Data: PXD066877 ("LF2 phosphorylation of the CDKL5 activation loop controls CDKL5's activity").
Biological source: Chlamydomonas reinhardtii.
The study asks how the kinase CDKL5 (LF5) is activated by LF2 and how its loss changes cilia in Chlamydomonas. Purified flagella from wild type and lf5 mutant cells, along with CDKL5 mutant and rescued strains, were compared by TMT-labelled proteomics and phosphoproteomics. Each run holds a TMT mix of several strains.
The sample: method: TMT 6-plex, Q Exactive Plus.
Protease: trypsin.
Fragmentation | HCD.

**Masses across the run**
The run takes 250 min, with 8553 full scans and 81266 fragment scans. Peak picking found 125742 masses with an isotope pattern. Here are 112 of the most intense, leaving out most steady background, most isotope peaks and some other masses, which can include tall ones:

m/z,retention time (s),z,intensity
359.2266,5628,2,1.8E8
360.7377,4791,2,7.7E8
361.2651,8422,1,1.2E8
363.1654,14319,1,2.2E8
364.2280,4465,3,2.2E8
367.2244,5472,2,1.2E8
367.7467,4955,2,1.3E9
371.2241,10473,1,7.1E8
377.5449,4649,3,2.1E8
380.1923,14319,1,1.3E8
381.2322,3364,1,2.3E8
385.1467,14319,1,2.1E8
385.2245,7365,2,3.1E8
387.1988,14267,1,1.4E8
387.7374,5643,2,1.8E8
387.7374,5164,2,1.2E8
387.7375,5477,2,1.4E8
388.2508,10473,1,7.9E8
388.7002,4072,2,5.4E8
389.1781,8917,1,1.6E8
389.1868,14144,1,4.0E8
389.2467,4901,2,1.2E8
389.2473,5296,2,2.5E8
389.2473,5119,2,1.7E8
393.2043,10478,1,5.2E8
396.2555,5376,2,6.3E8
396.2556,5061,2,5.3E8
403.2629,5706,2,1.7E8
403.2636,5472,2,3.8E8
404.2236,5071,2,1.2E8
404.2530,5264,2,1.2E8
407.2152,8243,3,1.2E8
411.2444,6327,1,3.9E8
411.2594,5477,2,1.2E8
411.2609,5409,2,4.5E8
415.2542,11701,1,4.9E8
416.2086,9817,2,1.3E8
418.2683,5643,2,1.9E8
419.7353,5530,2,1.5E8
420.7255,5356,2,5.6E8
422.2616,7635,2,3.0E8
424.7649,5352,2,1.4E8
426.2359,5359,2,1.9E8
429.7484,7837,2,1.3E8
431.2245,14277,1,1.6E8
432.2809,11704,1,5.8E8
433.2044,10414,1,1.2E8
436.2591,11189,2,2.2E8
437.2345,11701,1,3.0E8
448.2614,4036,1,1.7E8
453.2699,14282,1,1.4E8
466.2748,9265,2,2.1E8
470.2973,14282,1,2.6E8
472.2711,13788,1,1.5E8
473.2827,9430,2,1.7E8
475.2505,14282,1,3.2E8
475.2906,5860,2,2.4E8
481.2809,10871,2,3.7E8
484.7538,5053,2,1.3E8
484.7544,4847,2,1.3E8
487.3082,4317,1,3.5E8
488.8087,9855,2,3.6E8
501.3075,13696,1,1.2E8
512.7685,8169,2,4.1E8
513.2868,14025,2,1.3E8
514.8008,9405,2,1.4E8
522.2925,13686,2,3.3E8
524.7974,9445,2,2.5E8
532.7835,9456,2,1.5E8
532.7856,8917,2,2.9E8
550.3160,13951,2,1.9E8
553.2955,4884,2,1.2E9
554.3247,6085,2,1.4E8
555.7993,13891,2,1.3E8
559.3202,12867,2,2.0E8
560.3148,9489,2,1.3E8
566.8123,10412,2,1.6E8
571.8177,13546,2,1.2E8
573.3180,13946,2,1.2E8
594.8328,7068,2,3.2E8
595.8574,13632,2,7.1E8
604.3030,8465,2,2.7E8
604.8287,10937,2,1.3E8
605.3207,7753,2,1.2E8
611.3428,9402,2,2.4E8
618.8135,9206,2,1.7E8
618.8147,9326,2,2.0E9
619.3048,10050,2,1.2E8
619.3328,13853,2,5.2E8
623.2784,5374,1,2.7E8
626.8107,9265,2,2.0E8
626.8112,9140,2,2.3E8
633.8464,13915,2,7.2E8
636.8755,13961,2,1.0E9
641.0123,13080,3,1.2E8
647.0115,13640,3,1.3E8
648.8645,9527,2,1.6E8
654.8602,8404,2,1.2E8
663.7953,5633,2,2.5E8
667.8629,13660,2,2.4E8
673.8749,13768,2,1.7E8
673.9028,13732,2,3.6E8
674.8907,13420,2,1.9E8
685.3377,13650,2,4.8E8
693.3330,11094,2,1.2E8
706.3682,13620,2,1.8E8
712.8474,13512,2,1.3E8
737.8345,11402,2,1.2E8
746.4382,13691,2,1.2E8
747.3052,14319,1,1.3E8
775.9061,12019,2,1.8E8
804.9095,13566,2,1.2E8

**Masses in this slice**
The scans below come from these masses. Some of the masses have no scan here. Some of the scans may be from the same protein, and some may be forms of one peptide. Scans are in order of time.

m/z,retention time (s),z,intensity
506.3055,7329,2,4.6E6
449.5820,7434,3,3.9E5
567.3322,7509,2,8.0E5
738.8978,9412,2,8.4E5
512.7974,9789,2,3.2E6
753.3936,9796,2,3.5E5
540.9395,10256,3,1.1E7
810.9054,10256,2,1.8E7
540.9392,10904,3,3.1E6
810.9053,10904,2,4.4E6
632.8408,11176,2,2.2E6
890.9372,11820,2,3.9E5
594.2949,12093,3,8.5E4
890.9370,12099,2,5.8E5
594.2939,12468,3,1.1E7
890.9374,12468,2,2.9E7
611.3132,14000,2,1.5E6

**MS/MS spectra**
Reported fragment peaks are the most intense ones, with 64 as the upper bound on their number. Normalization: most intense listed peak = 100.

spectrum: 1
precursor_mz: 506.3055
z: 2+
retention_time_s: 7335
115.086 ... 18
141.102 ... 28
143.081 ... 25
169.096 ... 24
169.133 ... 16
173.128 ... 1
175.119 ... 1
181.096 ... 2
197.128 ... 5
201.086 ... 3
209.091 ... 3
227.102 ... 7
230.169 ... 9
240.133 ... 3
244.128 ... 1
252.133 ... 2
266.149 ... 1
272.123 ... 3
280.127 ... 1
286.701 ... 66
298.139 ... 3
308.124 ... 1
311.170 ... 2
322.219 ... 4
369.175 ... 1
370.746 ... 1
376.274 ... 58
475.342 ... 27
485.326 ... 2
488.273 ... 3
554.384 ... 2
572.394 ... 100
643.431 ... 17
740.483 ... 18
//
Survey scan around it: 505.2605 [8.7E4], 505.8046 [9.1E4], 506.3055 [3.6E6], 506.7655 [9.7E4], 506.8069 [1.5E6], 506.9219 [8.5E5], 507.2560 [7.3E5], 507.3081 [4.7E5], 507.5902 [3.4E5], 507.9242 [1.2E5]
Best match: AAEPAPVK[TMT6plex]
Certainty: 0.99
From: Flagellar radial spoke protein 1 (RSP1, Q27YU0)
Identified fragments: y3 at 572.394 | y1 at 376.274 | int PA-CO at 141.102 | y2 at 475.342 | b2 at 143.081 | int PA at 169.096 | y5 at 740.483 | a2 at 115.086 | y4 at 643.431 | int PV-CO at 169.133 | whole tag at 230.169 | int EP at 227.102 | int PV at 197.128 | y4^2+ at 322.219 | b3 at 272.123 | int AEP at 298.139 | int EP-H2O at 209.091 | int AE at 201.086 | y3-H2O at 554.384 | b4 at 369.175 | a3 at 244.128 | y5^2+ at 370.746 | int AEP-H2O at 280.127 | int PAP at 266.149

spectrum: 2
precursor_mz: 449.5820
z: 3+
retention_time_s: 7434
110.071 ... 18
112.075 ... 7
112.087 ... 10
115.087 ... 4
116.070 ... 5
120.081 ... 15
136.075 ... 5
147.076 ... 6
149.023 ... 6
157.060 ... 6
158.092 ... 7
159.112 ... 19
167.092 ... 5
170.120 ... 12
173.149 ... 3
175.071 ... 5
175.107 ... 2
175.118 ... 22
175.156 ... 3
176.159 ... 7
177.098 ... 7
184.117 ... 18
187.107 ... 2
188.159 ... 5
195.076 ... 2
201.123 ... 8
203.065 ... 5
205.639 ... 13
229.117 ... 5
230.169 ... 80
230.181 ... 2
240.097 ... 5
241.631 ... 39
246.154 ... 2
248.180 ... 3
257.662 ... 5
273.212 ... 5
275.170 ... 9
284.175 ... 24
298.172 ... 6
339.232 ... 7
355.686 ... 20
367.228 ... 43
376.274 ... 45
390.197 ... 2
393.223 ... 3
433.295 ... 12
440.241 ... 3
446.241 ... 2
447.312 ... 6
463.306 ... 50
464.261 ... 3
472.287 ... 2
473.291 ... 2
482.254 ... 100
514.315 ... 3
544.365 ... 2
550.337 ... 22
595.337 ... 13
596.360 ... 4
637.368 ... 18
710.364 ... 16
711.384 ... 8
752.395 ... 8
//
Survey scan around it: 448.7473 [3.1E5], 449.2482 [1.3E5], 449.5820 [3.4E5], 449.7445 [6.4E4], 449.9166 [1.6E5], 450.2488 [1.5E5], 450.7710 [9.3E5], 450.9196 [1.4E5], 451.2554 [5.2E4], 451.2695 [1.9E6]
Best match: [TMT6plex]-HDLDSSSK[TMT6plex]
Certainty: 0.99
From: Flagellar radial spoke protein 1 (RSP1, Q27YU0)
Identified fragments: b2 at 482.254 | whole tag at 230.169 | y2 at 463.306 | y1 at 376.274 | b1 at 367.228 | b2^2+ at 241.631 | y3 at 550.337 | b4^2+ at 355.686 | y4 at 637.368 | imm H at 110.071 | b1^2+ at 184.117 | b4 at 710.364 | b3 at 595.337 | int DL-CO at 201.123 | y5 at 752.395 | a1 at 339.232 | int SS-H2O at 157.060 | b3^2+ at 298.172 | int SS-CO at 147.076 | int DL at 229.117 | int DS at 203.065 | int SS at 175.071 | b5-H2O^2+ at 390.197

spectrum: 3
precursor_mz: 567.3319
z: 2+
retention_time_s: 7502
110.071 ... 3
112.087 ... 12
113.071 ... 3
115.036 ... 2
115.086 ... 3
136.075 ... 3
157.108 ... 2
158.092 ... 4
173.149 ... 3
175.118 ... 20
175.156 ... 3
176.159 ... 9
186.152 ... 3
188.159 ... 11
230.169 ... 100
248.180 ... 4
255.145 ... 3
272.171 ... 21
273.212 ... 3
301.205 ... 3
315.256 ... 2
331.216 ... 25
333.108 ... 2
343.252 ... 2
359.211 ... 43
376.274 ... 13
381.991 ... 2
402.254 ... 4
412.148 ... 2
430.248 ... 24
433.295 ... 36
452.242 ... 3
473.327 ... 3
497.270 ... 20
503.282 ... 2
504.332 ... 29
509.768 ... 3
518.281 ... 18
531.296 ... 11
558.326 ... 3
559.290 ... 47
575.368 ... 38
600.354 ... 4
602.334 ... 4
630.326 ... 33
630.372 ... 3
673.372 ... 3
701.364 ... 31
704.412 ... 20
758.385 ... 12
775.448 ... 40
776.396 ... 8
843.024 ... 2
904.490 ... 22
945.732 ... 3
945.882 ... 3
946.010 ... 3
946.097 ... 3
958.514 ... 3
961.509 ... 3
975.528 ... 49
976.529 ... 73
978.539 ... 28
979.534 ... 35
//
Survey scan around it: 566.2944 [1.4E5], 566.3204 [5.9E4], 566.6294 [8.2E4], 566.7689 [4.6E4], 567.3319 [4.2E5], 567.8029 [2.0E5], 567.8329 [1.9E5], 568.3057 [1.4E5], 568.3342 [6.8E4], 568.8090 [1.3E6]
Best match: [TMT6plex]-EAEAAGK[TMT6plex]
Certainty: 0.99
From: Protein kinase domain-containing protein (CHLRE_01g031300v5, A0A2K3E6V5)
Identified fragments: whole tag at 230.169 | b3 at 559.290 | b1 at 359.211 | y6 at 775.448 | y4 at 575.368 | y2 at 433.295 | b4 at 630.326 | b5 at 701.364 | y3 at 504.332 | a1 at 331.216 | b2 at 430.248 | y5 at 704.412 | y1 at 376.274 | b6 at 758.385 | a3 at 531.296 | a2 at 402.254 | a4 at 602.334 | precursor-H2O^2+ at 558.326 | a5 at 673.372

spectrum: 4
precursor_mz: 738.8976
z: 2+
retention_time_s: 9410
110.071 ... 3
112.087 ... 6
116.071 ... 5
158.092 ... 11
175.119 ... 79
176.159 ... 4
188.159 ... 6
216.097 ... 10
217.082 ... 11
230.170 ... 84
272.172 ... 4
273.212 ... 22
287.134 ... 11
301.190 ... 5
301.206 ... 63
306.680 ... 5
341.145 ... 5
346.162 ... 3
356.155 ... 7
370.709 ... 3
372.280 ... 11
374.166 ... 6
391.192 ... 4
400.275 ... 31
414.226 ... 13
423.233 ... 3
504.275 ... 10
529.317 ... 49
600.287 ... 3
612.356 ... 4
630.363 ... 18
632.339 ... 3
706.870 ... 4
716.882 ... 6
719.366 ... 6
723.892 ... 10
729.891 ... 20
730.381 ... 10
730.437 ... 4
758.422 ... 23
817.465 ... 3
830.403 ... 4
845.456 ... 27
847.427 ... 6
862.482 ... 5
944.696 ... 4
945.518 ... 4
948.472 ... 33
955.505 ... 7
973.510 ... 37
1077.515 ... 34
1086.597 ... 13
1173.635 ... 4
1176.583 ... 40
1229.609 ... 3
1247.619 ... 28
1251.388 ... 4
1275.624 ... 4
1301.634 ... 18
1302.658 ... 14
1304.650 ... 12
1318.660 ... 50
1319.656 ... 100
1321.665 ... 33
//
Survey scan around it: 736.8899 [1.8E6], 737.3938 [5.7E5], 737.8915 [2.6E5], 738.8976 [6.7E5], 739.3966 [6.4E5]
Best match: [TMT6plex]-AVETQSQLSER
Certainty: 0.99
From: Uncharacterized protein (CHLRE_07g351050v5, A0A2K3DLC5)
Identified fragments: whole tag at 230.170 | y1 at 175.119 | b1 at 301.206 | b3 at 529.317 | y10 at 1176.583 | b7 at 973.510 | y9 at 1077.515 | y8 at 948.472 | b2 at 400.275 | b6 at 845.456 | b5 at 758.422 | a1 at 273.212 | precursor-H2O^2+ at 729.891 | b4 at 630.363 | b8 at 1086.597 | y1-NH3 at 158.092 | y2-NH3 at 287.134 | a2 at 372.280 | int SE at 217.082 | precursor-NH3^2+ at 730.381 | y4 at 504.275 | int QS at 216.097 | b7-H2O at 955.505 | y7 at 847.427 | y6 at 719.366 | imm R-NH3 at 112.087 | y3-NH3 at 374.166 | a7 at 945.518 | b4-H2O at 612.356 | y3 at 391.192 | y7-NH3 at 830.403 | b9 at 1173.635 | a6 at 817.465 | y5 at 632.339

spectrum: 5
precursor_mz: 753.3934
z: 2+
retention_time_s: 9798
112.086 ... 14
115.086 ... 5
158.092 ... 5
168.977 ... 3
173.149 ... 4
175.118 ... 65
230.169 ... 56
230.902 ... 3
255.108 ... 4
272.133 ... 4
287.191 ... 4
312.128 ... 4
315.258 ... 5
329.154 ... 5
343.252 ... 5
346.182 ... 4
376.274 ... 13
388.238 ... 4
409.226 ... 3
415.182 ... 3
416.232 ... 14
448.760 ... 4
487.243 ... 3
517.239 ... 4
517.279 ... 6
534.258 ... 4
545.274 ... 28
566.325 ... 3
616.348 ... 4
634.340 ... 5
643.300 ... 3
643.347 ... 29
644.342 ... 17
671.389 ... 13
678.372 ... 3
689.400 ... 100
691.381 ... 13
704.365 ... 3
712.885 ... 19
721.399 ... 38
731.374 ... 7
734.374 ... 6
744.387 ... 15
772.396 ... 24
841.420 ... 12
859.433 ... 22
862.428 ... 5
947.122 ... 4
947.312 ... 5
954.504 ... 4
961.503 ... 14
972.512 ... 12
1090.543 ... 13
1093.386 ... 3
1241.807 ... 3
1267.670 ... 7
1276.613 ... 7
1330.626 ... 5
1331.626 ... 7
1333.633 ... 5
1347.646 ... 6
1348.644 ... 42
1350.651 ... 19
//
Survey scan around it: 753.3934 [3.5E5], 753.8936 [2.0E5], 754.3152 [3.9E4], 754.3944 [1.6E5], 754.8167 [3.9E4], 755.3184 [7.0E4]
Best match: [TMT6plex]-GEEVQSISTGNR
Certainty: 0.99
From: Flagellar radial spoke protein 1 (RSP1, Q27YU0)
Identified fragments: y1 at 175.118 | whole tag at 230.169 | b3 at 545.274 | b5 at 772.396 | b6 at 859.433 | b4 at 644.342 | precursor-H2O^2+ at 744.387 | imm R-NH3 at 112.086 | y9 at 961.503 | b2 at 416.232 | y10 at 1090.543 | b7 at 972.512 | b6-H2O at 841.420 | a3 at 517.279 | y7 at 734.374 | y1-NH3 at 158.092 | y3-NH3 at 329.154 | y8 at 862.428 | a4 at 616.348 | b1 at 287.191 | y5 at 534.258 | a2 at 388.238 | b7-H2O at 954.504 | y3 at 346.182 | y5-NH3 at 517.239 | y2-NH3 at 272.133

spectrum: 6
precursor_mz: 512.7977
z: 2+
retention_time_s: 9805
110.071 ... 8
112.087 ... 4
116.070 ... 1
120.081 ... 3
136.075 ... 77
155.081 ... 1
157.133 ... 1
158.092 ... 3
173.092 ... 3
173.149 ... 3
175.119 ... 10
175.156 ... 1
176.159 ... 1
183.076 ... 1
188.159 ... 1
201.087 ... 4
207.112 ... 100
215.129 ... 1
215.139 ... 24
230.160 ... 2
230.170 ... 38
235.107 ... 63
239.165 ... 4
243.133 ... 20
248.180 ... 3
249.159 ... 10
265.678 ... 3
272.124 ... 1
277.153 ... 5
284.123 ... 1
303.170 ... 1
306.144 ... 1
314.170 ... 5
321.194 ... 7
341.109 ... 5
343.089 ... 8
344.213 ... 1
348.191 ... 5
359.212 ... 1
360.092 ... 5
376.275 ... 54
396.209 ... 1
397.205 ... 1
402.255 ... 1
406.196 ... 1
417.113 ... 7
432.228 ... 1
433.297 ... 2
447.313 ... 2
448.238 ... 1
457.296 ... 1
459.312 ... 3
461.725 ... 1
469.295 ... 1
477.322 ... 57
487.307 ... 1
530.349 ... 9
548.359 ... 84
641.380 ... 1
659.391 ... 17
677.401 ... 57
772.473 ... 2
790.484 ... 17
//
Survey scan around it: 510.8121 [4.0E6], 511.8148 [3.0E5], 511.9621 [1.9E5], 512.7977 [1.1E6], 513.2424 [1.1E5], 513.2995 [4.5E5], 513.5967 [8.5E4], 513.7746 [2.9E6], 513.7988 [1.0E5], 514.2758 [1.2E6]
Best match: AYLEATK[TMT6plex]
Certainty: 0.98
From: Flagellar radial spoke protein 1 (RSP1, Q27YU0)
Identified fragments: a2 at 207.112 | y3 at 548.359 | imm Y at 136.075 | b2 at 235.107 | y2 at 477.322 | y4 at 677.401 | y1 at 376.275 | whole tag at 230.170 | int LE-CO at 215.139 | int LE at 243.133 | y4-H2O at 659.391 | y5 at 790.484 | int YL-CO at 249.159 | y3-H2O at 530.349 | int LEA at 314.170 | b3 at 348.191 | int YL at 277.153 | int EA at 201.087 | int AT at 173.092 | y2-H2O at 459.312 | y5-H2O at 772.473 | int EA-H2O at 183.076 | int YLE at 406.196 | int AT-H2O at 155.081

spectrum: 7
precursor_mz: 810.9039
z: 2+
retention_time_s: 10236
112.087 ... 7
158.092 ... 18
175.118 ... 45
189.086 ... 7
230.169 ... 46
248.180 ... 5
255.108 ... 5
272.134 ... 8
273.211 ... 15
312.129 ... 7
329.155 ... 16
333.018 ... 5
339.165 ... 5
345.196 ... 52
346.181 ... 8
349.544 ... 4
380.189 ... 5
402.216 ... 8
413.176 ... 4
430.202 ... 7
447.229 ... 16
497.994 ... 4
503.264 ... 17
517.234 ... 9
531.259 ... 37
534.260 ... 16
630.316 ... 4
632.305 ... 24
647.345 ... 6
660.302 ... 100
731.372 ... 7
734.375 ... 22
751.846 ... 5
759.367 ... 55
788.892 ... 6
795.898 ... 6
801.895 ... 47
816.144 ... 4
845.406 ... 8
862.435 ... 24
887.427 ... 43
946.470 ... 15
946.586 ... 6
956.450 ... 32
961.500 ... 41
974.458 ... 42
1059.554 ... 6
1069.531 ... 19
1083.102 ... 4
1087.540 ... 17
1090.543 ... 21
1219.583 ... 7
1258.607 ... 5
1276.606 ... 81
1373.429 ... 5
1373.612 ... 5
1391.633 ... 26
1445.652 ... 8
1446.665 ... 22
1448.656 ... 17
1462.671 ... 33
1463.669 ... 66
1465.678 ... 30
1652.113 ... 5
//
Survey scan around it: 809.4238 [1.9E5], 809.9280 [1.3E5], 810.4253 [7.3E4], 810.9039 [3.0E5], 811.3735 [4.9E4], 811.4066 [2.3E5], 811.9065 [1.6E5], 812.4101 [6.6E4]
Relative to scan 5, the neutral mass is about 115.02 Da heavier. Shared peaks include scan 5's y1, y3, y5, y7, y8, y9 and y10. Moved by the same mass: that scan's b1 to 402.216 (b2 here), b2 to 531.259 (b3 here), b3 to 660.302 (b4 here), b4 to 759.367 (b5 here), b5 to 887.427 (b6 here).
Best match: [TMT6plex]-DGEEVQSISTGNR
Certainty: 0.99
From: Flagellar radial spoke protein 1 (RSP1, Q27YU0)
Identified fragments: b4 at 660.302 | y12 at 1276.606 | b5 at 759.367 | b1 at 345.196 | precursor-H2O^2+ at 801.895 | whole tag at 230.169 | y1 at 175.118 | b6 at 887.427 | b7 at 974.458 | y9 at 961.500 | b3 at 531.259 | b7-H2O at 956.450 | y8 at 862.435 | a4 at 632.305 | y7 at 734.375 | y10 at 1090.543 | b8-H2O at 1069.531 | y1-NH3 at 158.092 | b8 at 1087.540 | a3 at 503.264 | y4 at 447.229 | y5 at 534.260 | y3-NH3 at 329.155 | y5-NH3 at 517.234 | b2 at 402.216 | y8-NH3 at 845.406 | y3 at 346.181 | y2-NH3 at 272.134 | int ST at 189.086 | a5 at 731.372 | y4-NH3 at 430.202 | imm R-NH3 at 112.087 | y11 at 1219.583 | y6 at 647.345 | y6-NH3 at 630.316

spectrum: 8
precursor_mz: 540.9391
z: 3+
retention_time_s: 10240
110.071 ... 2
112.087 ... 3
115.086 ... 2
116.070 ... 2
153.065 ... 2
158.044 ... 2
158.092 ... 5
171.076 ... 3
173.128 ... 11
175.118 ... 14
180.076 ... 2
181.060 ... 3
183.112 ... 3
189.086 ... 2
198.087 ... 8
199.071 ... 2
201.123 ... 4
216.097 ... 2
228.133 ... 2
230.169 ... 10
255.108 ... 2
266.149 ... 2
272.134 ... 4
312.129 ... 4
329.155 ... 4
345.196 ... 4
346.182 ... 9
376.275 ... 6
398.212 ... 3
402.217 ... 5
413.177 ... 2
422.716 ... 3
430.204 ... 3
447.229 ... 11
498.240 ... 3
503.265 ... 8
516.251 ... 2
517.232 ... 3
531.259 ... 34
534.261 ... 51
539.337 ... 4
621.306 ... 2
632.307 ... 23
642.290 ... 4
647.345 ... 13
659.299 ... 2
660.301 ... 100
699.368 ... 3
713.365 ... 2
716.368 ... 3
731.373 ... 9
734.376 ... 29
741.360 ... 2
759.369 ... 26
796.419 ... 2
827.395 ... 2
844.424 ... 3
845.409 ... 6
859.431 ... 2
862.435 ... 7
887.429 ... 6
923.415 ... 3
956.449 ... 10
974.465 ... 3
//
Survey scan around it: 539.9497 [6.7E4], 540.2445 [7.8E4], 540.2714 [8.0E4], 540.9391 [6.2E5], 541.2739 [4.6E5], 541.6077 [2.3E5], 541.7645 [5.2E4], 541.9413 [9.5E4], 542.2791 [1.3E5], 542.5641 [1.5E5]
The same neutral mass as scan 7, at another charge and at about the same time. Recurring here: scan 7's b7, y1, y3, y4, y5, y6, y7 and y8.
Best match: [TMT6plex]-DGEEVQSISTGNR
Certainty: 0.99
From: Flagellar radial spoke protein 1 (RSP1, Q27YU0)
Identified fragments: b4 at 660.301 | y5 at 534.261 | b3 at 531.259 | y7 at 734.376 | b5 at 759.369 | a4 at 632.307 | y1 at 175.118 | y6 at 647.345 | int SI-CO at 173.128 | y4 at 447.229 | whole tag at 230.169 | b7-H2O at 956.449 | y3 at 346.182 | a5 at 731.373 | int QS-H2O at 198.087 | a3 at 503.265 | y8 at 862.435 | y8-NH3 at 845.409 | b6 at 887.429 | y1-NH3 at 158.092 | b2 at 402.217 | b1 at 345.196 | int SI at 201.123 | y2-NH3 at 272.134 | y3-NH3 at 329.155 | b4-H2O at 642.290 | int ST-H2O at 171.076 | y8-H2O at 844.424 | y8-H2O^2+ at 422.716 | int SI-H2O at 183.112 | y5-NH3 at 517.232 | b7 at 974.465 | imm R-NH3 at 112.087 | y4-NH3 at 430.204 | y7-H2O at 716.368 | y5-H2O at 516.251 | int ST at 189.086 | int VQ at 228.133 | b5-H2O at 741.360 | int QS at 216.097 | a6 at 859.431

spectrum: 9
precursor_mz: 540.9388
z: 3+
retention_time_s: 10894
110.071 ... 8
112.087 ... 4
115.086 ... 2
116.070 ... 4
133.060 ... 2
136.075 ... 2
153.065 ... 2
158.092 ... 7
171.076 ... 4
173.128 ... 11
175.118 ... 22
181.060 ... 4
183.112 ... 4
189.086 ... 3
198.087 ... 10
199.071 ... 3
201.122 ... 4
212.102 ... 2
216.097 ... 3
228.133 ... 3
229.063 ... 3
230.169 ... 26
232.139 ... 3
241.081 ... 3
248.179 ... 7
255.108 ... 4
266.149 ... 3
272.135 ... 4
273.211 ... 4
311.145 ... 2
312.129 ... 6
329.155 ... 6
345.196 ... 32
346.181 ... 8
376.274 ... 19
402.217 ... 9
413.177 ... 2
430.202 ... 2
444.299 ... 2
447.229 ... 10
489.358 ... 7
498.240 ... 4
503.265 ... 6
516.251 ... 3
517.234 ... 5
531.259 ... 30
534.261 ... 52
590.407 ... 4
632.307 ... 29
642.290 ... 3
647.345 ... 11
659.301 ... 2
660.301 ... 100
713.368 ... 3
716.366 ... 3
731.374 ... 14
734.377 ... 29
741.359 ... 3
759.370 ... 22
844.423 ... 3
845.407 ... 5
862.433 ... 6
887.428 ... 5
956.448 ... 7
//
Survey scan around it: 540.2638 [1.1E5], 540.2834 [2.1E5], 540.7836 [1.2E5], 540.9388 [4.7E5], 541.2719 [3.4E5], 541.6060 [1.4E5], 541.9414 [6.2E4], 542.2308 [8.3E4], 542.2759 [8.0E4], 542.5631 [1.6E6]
The same precursor as scan 8, but 11 min later. Recurring here: scan 8's b6, y1, y3, y4, y5, y6, y7 and y8.
Best match: [TMT6plex]-DGEEVQSISTGNR
Certainty: 0.99
From: Flagellar radial spoke protein 1 (RSP1, Q27YU0)
Identified fragments: b4 at 660.301 | y5 at 534.261 | b1 at 345.196 | b3 at 531.259 | y7 at 734.377 | a4 at 632.307 | whole tag at 230.169 | y1 at 175.118 | b5 at 759.370 | a5 at 731.374 | y6 at 647.345 | int SI-CO at 173.128 | int QS-H2O at 198.087 | y4 at 447.229 | b2 at 402.217 | y3 at 346.181 | b7-H2O at 956.448 | y1-NH3 at 158.092 | y8 at 862.433 | a3 at 503.265 | y3-NH3 at 329.155 | y8-NH3 at 845.407 | b6 at 887.428 | y5-NH3 at 517.234 | y2-NH3 at 272.135 | int SI-H2O at 183.112 | imm R-NH3 at 112.087 | int SI at 201.122 | int ST-H2O at 171.076 | int VQ at 228.133 | int ST at 189.086 | y8-H2O at 844.423 | y5-H2O at 516.251 | b4-H2O at 642.290 | y7-H2O at 716.366 | int QS at 216.097 | b5-H2O at 741.359 | y4-NH3 at 430.202

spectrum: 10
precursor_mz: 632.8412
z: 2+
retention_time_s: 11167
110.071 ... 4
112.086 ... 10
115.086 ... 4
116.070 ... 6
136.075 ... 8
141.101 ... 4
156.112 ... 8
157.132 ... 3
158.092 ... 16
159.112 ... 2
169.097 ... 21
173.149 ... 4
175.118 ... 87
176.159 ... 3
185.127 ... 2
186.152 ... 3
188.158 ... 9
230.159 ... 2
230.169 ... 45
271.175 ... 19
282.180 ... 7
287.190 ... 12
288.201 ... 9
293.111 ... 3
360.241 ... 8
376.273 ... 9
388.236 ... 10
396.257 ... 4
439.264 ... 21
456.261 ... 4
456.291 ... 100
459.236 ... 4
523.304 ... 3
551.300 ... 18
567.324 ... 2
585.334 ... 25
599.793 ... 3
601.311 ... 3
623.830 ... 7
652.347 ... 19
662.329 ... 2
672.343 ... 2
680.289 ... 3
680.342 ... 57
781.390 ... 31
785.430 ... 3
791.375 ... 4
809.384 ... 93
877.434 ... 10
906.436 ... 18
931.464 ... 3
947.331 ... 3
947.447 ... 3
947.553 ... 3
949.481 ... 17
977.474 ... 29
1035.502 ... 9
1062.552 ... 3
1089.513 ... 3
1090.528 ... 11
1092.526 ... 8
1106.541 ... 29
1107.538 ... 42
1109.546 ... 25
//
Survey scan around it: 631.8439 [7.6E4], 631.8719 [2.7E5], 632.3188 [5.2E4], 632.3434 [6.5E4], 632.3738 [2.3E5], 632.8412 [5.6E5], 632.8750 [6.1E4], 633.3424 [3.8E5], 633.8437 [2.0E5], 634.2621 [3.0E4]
Best match: [TMT6plex]-GTYEQ[Deamidated]PALR
Certainty: 0.99
From: Flagellar radial spoke protein 1 (RSP1, Q27YU0)
Identified fragments: y4 at 456.291 | b5 at 809.384 | y1 at 175.118 | b4 at 680.342 | whole tag at 230.169 | a5 at 781.390 | b7 at 977.474 | y5 at 585.334 | y4-NH3 at 439.264 | int PA at 169.097 | y2-NH3 at 271.175 | a4 at 652.347 | b3 at 551.300 | b6 at 906.436 | a7 at 949.481 | y1-NH3 at 158.092 | b1 at 287.190 | y7 at 877.434 | b2 at 388.236 | imm R-NH3 at 112.086 | y2 at 288.201 | a2 at 360.241 | imm Y at 136.075 | int PAL at 282.180 | precursor-H2O^2+ at 623.830 | b5-H2O at 791.375 | int PA-CO at 141.101 | a3 at 523.304 | int YE at 293.111 | int AL-CO at 157.132 | int AL at 185.127 | b4-H2O at 662.329

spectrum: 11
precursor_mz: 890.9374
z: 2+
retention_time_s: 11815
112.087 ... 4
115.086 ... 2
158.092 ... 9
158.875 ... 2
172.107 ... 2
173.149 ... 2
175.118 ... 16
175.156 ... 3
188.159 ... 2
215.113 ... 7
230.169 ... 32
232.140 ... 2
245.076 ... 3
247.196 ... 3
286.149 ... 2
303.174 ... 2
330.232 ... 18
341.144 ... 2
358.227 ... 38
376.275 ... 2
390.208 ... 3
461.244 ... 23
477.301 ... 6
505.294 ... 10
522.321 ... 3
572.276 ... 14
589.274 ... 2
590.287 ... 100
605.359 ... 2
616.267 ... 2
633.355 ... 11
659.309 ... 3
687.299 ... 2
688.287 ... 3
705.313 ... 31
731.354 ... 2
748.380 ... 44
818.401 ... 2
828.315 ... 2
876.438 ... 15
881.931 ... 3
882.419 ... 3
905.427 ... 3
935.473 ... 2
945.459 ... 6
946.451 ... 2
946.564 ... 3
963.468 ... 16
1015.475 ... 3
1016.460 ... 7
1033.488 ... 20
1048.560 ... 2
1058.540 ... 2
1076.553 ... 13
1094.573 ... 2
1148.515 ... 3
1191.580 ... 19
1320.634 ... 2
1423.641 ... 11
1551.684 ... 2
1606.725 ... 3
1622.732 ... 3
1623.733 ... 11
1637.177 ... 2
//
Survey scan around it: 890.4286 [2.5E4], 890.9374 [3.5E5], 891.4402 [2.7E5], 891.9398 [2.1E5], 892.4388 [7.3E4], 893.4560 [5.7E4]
Best match: [TMT6plex]-QFQDQSLDEASAGR
Certainty: 0.99
From: Flagellar radial spoke protein 1 (RSP1, Q27YU0)
Identified fragments: y6 at 590.287 | b4 at 748.380 | b1 at 358.227 | whole tag at 230.169 | y7 at 705.313 | y5 at 461.244 | y10 at 1033.488 | b8 at 1191.580 | a1 at 330.232 | y1 at 175.118 | b6 at 963.468 | b5 at 876.438 | y6-H2O at 572.276 | b7 at 1076.553 | b3 at 633.355 | y13 at 1423.641 | b2 at 505.294 | y1-NH3 at 158.092 | y10-NH3 at 1016.460 | y2-NH3 at 215.113 | a2 at 477.301 | b6-H2O at 945.459 | imm R-NH3 at 112.087 | precursor-NH3^2+ at 882.419 | precursor-H2O^2+ at 881.931 | y11 at 1148.515 | y4 at 390.208 | y9 at 905.427 | y7-NH3 at 688.287 | int DE at 245.076 | y10-H2O at 1015.475 | b9 at 1320.634 | a3 at 605.359 | y7-H2O at 687.299 | a6 at 935.473 | b4-NH3 at 731.354 | a7 at 1048.560 | y3-NH3 at 286.149 | b7-H2O at 1058.540 | y2 at 232.140 | y3 at 303.174 | b6-NH3 at 946.451 | y8 at 818.401

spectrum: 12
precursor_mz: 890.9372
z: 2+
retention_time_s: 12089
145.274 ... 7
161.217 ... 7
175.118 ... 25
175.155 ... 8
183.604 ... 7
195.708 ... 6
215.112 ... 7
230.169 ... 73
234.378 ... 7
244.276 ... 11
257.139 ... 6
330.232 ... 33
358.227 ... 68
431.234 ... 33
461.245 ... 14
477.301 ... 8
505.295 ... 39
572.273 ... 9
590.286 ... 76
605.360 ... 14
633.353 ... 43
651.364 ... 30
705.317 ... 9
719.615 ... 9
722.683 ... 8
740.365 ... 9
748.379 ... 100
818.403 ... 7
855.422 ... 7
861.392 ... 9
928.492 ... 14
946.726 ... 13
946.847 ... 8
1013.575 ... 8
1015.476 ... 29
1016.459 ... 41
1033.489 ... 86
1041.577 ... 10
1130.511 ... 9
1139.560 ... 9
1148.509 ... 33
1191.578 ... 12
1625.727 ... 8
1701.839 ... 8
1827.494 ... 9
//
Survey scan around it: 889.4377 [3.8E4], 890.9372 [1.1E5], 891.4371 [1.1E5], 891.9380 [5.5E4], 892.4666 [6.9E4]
The same precursor as scan 11, but 5 min later. Shared peaks include that scan's b8, y1, y5, y6, y7, y8, y10 and y11.
Best match: [TMT6plex]-QFQDQSLDEASAGR
Certainty: 0.99
From: Flagellar radial spoke protein 1 (RSP1, Q27YU0)
Identified fragments: b4 at 748.379 | y10 at 1033.489 | y6 at 590.286 | whole tag at 230.169 | b1 at 358.227 | b3 at 633.353 | y10-NH3 at 1016.459 | b2 at 505.295 | a1 at 330.232 | y11 at 1148.509 | y10-H2O at 1015.476 | y1 at 175.118 | a3 at 605.360 | y5 at 461.245 | b8 at 1191.578 | y11-H2O at 1130.511 | y7 at 705.317 | y6-H2O at 572.273 | a2 at 477.301 | y2-NH3 at 215.112 | y8 at 818.403

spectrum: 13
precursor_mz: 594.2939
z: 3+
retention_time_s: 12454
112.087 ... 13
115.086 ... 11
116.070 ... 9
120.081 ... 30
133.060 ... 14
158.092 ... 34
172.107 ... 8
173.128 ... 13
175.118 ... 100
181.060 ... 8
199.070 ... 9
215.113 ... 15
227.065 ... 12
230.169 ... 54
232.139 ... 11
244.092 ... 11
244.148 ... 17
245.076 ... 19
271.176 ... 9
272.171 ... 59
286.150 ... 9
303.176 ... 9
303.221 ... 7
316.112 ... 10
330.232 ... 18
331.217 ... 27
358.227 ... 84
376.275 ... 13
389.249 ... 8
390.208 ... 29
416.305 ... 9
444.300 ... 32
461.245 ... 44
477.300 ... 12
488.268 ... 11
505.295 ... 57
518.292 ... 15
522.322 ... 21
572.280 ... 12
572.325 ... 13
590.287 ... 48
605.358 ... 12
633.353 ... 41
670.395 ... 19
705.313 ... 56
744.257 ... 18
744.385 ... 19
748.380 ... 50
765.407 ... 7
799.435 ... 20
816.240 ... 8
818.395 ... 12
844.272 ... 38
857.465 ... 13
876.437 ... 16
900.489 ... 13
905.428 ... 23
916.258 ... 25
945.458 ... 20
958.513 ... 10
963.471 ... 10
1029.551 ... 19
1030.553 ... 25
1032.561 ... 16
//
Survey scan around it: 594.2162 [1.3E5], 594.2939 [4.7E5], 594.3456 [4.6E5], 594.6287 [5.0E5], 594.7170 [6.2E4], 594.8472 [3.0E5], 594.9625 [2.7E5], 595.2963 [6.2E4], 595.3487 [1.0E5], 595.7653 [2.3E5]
The same neutral mass as scan 12, in a different charge state, but 6 min later. Shared peaks include scan 12's b2, b3, b4, y1, y5, y6, y7 and y8.
Best match: [TMT6plex]-QFQDQSLDEASAGR
Certainty: 0.99
From: Flagellar radial spoke protein 1 (RSP1, Q27YU0)
Identified fragments: y1 at 175.118 | b1 at 358.227 | b2 at 505.295 | y7 at 705.313 | whole tag at 230.169 | b4 at 748.380 | y6 at 590.287 | y5 at 461.245 | b3 at 633.353 | y1-NH3 at 158.092 | imm F at 120.081 | y4 at 390.208 | y9 at 905.428 | b6-H2O at 945.458 | int DE at 245.076 | a1 at 330.232 | b5 at 876.437 | y2-NH3 at 215.113 | imm R-NH3 at 112.087 | y8 at 818.395 | y6-H2O at 572.280 | a3 at 605.358 | int DE-H2O at 227.065 | a2 at 477.300 | b2-NH3 at 488.268 | y2 at 232.139 | int QD at 244.092 | b6 at 963.471 | int DEA at 316.112 | y3 at 303.176 | y3-NH3 at 286.150
Probable co-eluting peptide: [TMT6plex]-TLPEETLR, 2+, precursor 594.35. Ions: y3 at 389.249 | b2 at 444.300 | y4 at 518.292 | b4 at 670.395 | y6 at 744.385 | b5 at 799.435 | y7 at 857.465 | b6 at 900.489

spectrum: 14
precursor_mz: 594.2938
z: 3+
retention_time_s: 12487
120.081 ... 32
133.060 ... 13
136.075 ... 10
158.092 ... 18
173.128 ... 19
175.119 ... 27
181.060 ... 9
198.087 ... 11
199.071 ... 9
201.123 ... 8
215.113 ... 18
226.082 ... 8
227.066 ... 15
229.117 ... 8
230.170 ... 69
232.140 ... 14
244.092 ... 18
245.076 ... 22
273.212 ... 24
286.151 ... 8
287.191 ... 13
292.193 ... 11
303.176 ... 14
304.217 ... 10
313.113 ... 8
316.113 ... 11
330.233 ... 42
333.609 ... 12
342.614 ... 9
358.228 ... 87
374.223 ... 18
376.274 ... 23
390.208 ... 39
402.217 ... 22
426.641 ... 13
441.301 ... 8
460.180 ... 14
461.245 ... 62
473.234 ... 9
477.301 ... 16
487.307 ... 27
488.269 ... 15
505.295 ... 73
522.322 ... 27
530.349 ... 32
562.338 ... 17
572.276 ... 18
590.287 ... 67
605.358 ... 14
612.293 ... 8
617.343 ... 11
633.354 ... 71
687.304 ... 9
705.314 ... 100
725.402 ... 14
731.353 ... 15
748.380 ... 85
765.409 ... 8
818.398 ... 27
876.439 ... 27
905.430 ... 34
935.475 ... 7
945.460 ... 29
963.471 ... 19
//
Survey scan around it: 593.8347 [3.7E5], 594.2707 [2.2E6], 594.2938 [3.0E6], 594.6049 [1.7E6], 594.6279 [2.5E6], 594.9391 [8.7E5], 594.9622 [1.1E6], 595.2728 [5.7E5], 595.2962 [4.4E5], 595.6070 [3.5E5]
The same neutral mass as scan 12, in a different charge state, but 7 min later. Recurring here: scan 12's b2, b3, b4, y1, y5, y6, y7 and y8.
Best match: [TMT6plex]-QFQDQSLDEASAGR
Certainty: 0.99
From: Flagellar radial spoke protein 1 (RSP1, Q27YU0)
Identified fragments: y7 at 705.314 | b1 at 358.228 | b4 at 748.380 | b2 at 505.295 | b3 at 633.354 | whole tag at 230.170 | y6 at 590.287 | y5 at 461.245 | a1 at 330.233 | y4 at 390.208 | y9 at 905.430 | imm F at 120.081 | b6-H2O at 945.460 | y8 at 818.398 | b5 at 876.439 | y1 at 175.119 | int DE at 245.076 | b6 at 963.471 | int SL-CO at 173.128 | y1-NH3 at 158.092 | y6-H2O at 572.276 | y2-NH3 at 215.113 | int QD at 244.092 | a2 at 477.301 | b2-NH3 at 488.269 | int DE-H2O at 227.066 | b4-NH3 at 731.353 | y3 at 303.176 | a3 at 605.358 | y2 at 232.140 | int DEA at 316.113 | y7-H2O at 687.304 | int SL at 201.123 | int LD at 229.117 | y3-NH3 at 286.151 | a6 at 935.475

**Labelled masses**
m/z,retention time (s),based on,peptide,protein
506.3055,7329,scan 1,AAEPAPVK[TMT6plex],RSP1
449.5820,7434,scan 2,[TMT6plex]-HDLDSSSK[TMT6plex],RSP1
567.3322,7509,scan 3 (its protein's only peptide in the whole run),[TMT6plex]-EAEAAGK[TMT6plex],Protein kinase domain-containing protein (A0A2K3E6V5) (rests on one peptide)
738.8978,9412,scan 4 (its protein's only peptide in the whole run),[TMT6plex]-AVETQSQLSER,Uncharacterized protein (A0A2K3DLC5) (rests on one peptide)
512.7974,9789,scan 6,AYLEATK[TMT6plex],RSP1
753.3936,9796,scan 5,[TMT6plex]-GEEVQSISTGNR,RSP1
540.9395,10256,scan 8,[TMT6plex]-DGEEVQSISTGNR,RSP1
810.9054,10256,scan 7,[TMT6plex]-DGEEVQSISTGNR,RSP1
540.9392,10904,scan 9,[TMT6plex]-DGEEVQSISTGNR,RSP1
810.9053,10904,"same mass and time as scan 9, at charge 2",[TMT6plex]-DGEEVQSISTGNR,RSP1
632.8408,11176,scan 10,[TMT6plex]-GTYEQ[Deamidated]PALR,RSP1
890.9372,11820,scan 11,[TMT6plex]-QFQDQSLDEASAGR,RSP1
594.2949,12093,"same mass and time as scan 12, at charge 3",[TMT6plex]-QFQDQSLDEASAGR,RSP1
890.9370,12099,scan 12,[TMT6plex]-QFQDQSLDEASAGR,RSP1
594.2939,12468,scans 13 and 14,[TMT6plex]-QFQDQSLDEASAGR,RSP1
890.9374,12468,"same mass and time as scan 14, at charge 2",[TMT6plex]-QFQDQSLDEASAGR,RSP1
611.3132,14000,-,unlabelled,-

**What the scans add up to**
- Scans 1, 2, 5, 6, 7, 8, 9, 10, 11, 12, 13 and 14: 7 peptides of Flagellar radial spoke protein 1 (RSP1, Q27YU0). These scans cover residues 110-117, 219-240, 279-291, 490-496 and 682-690 of its 814 residues.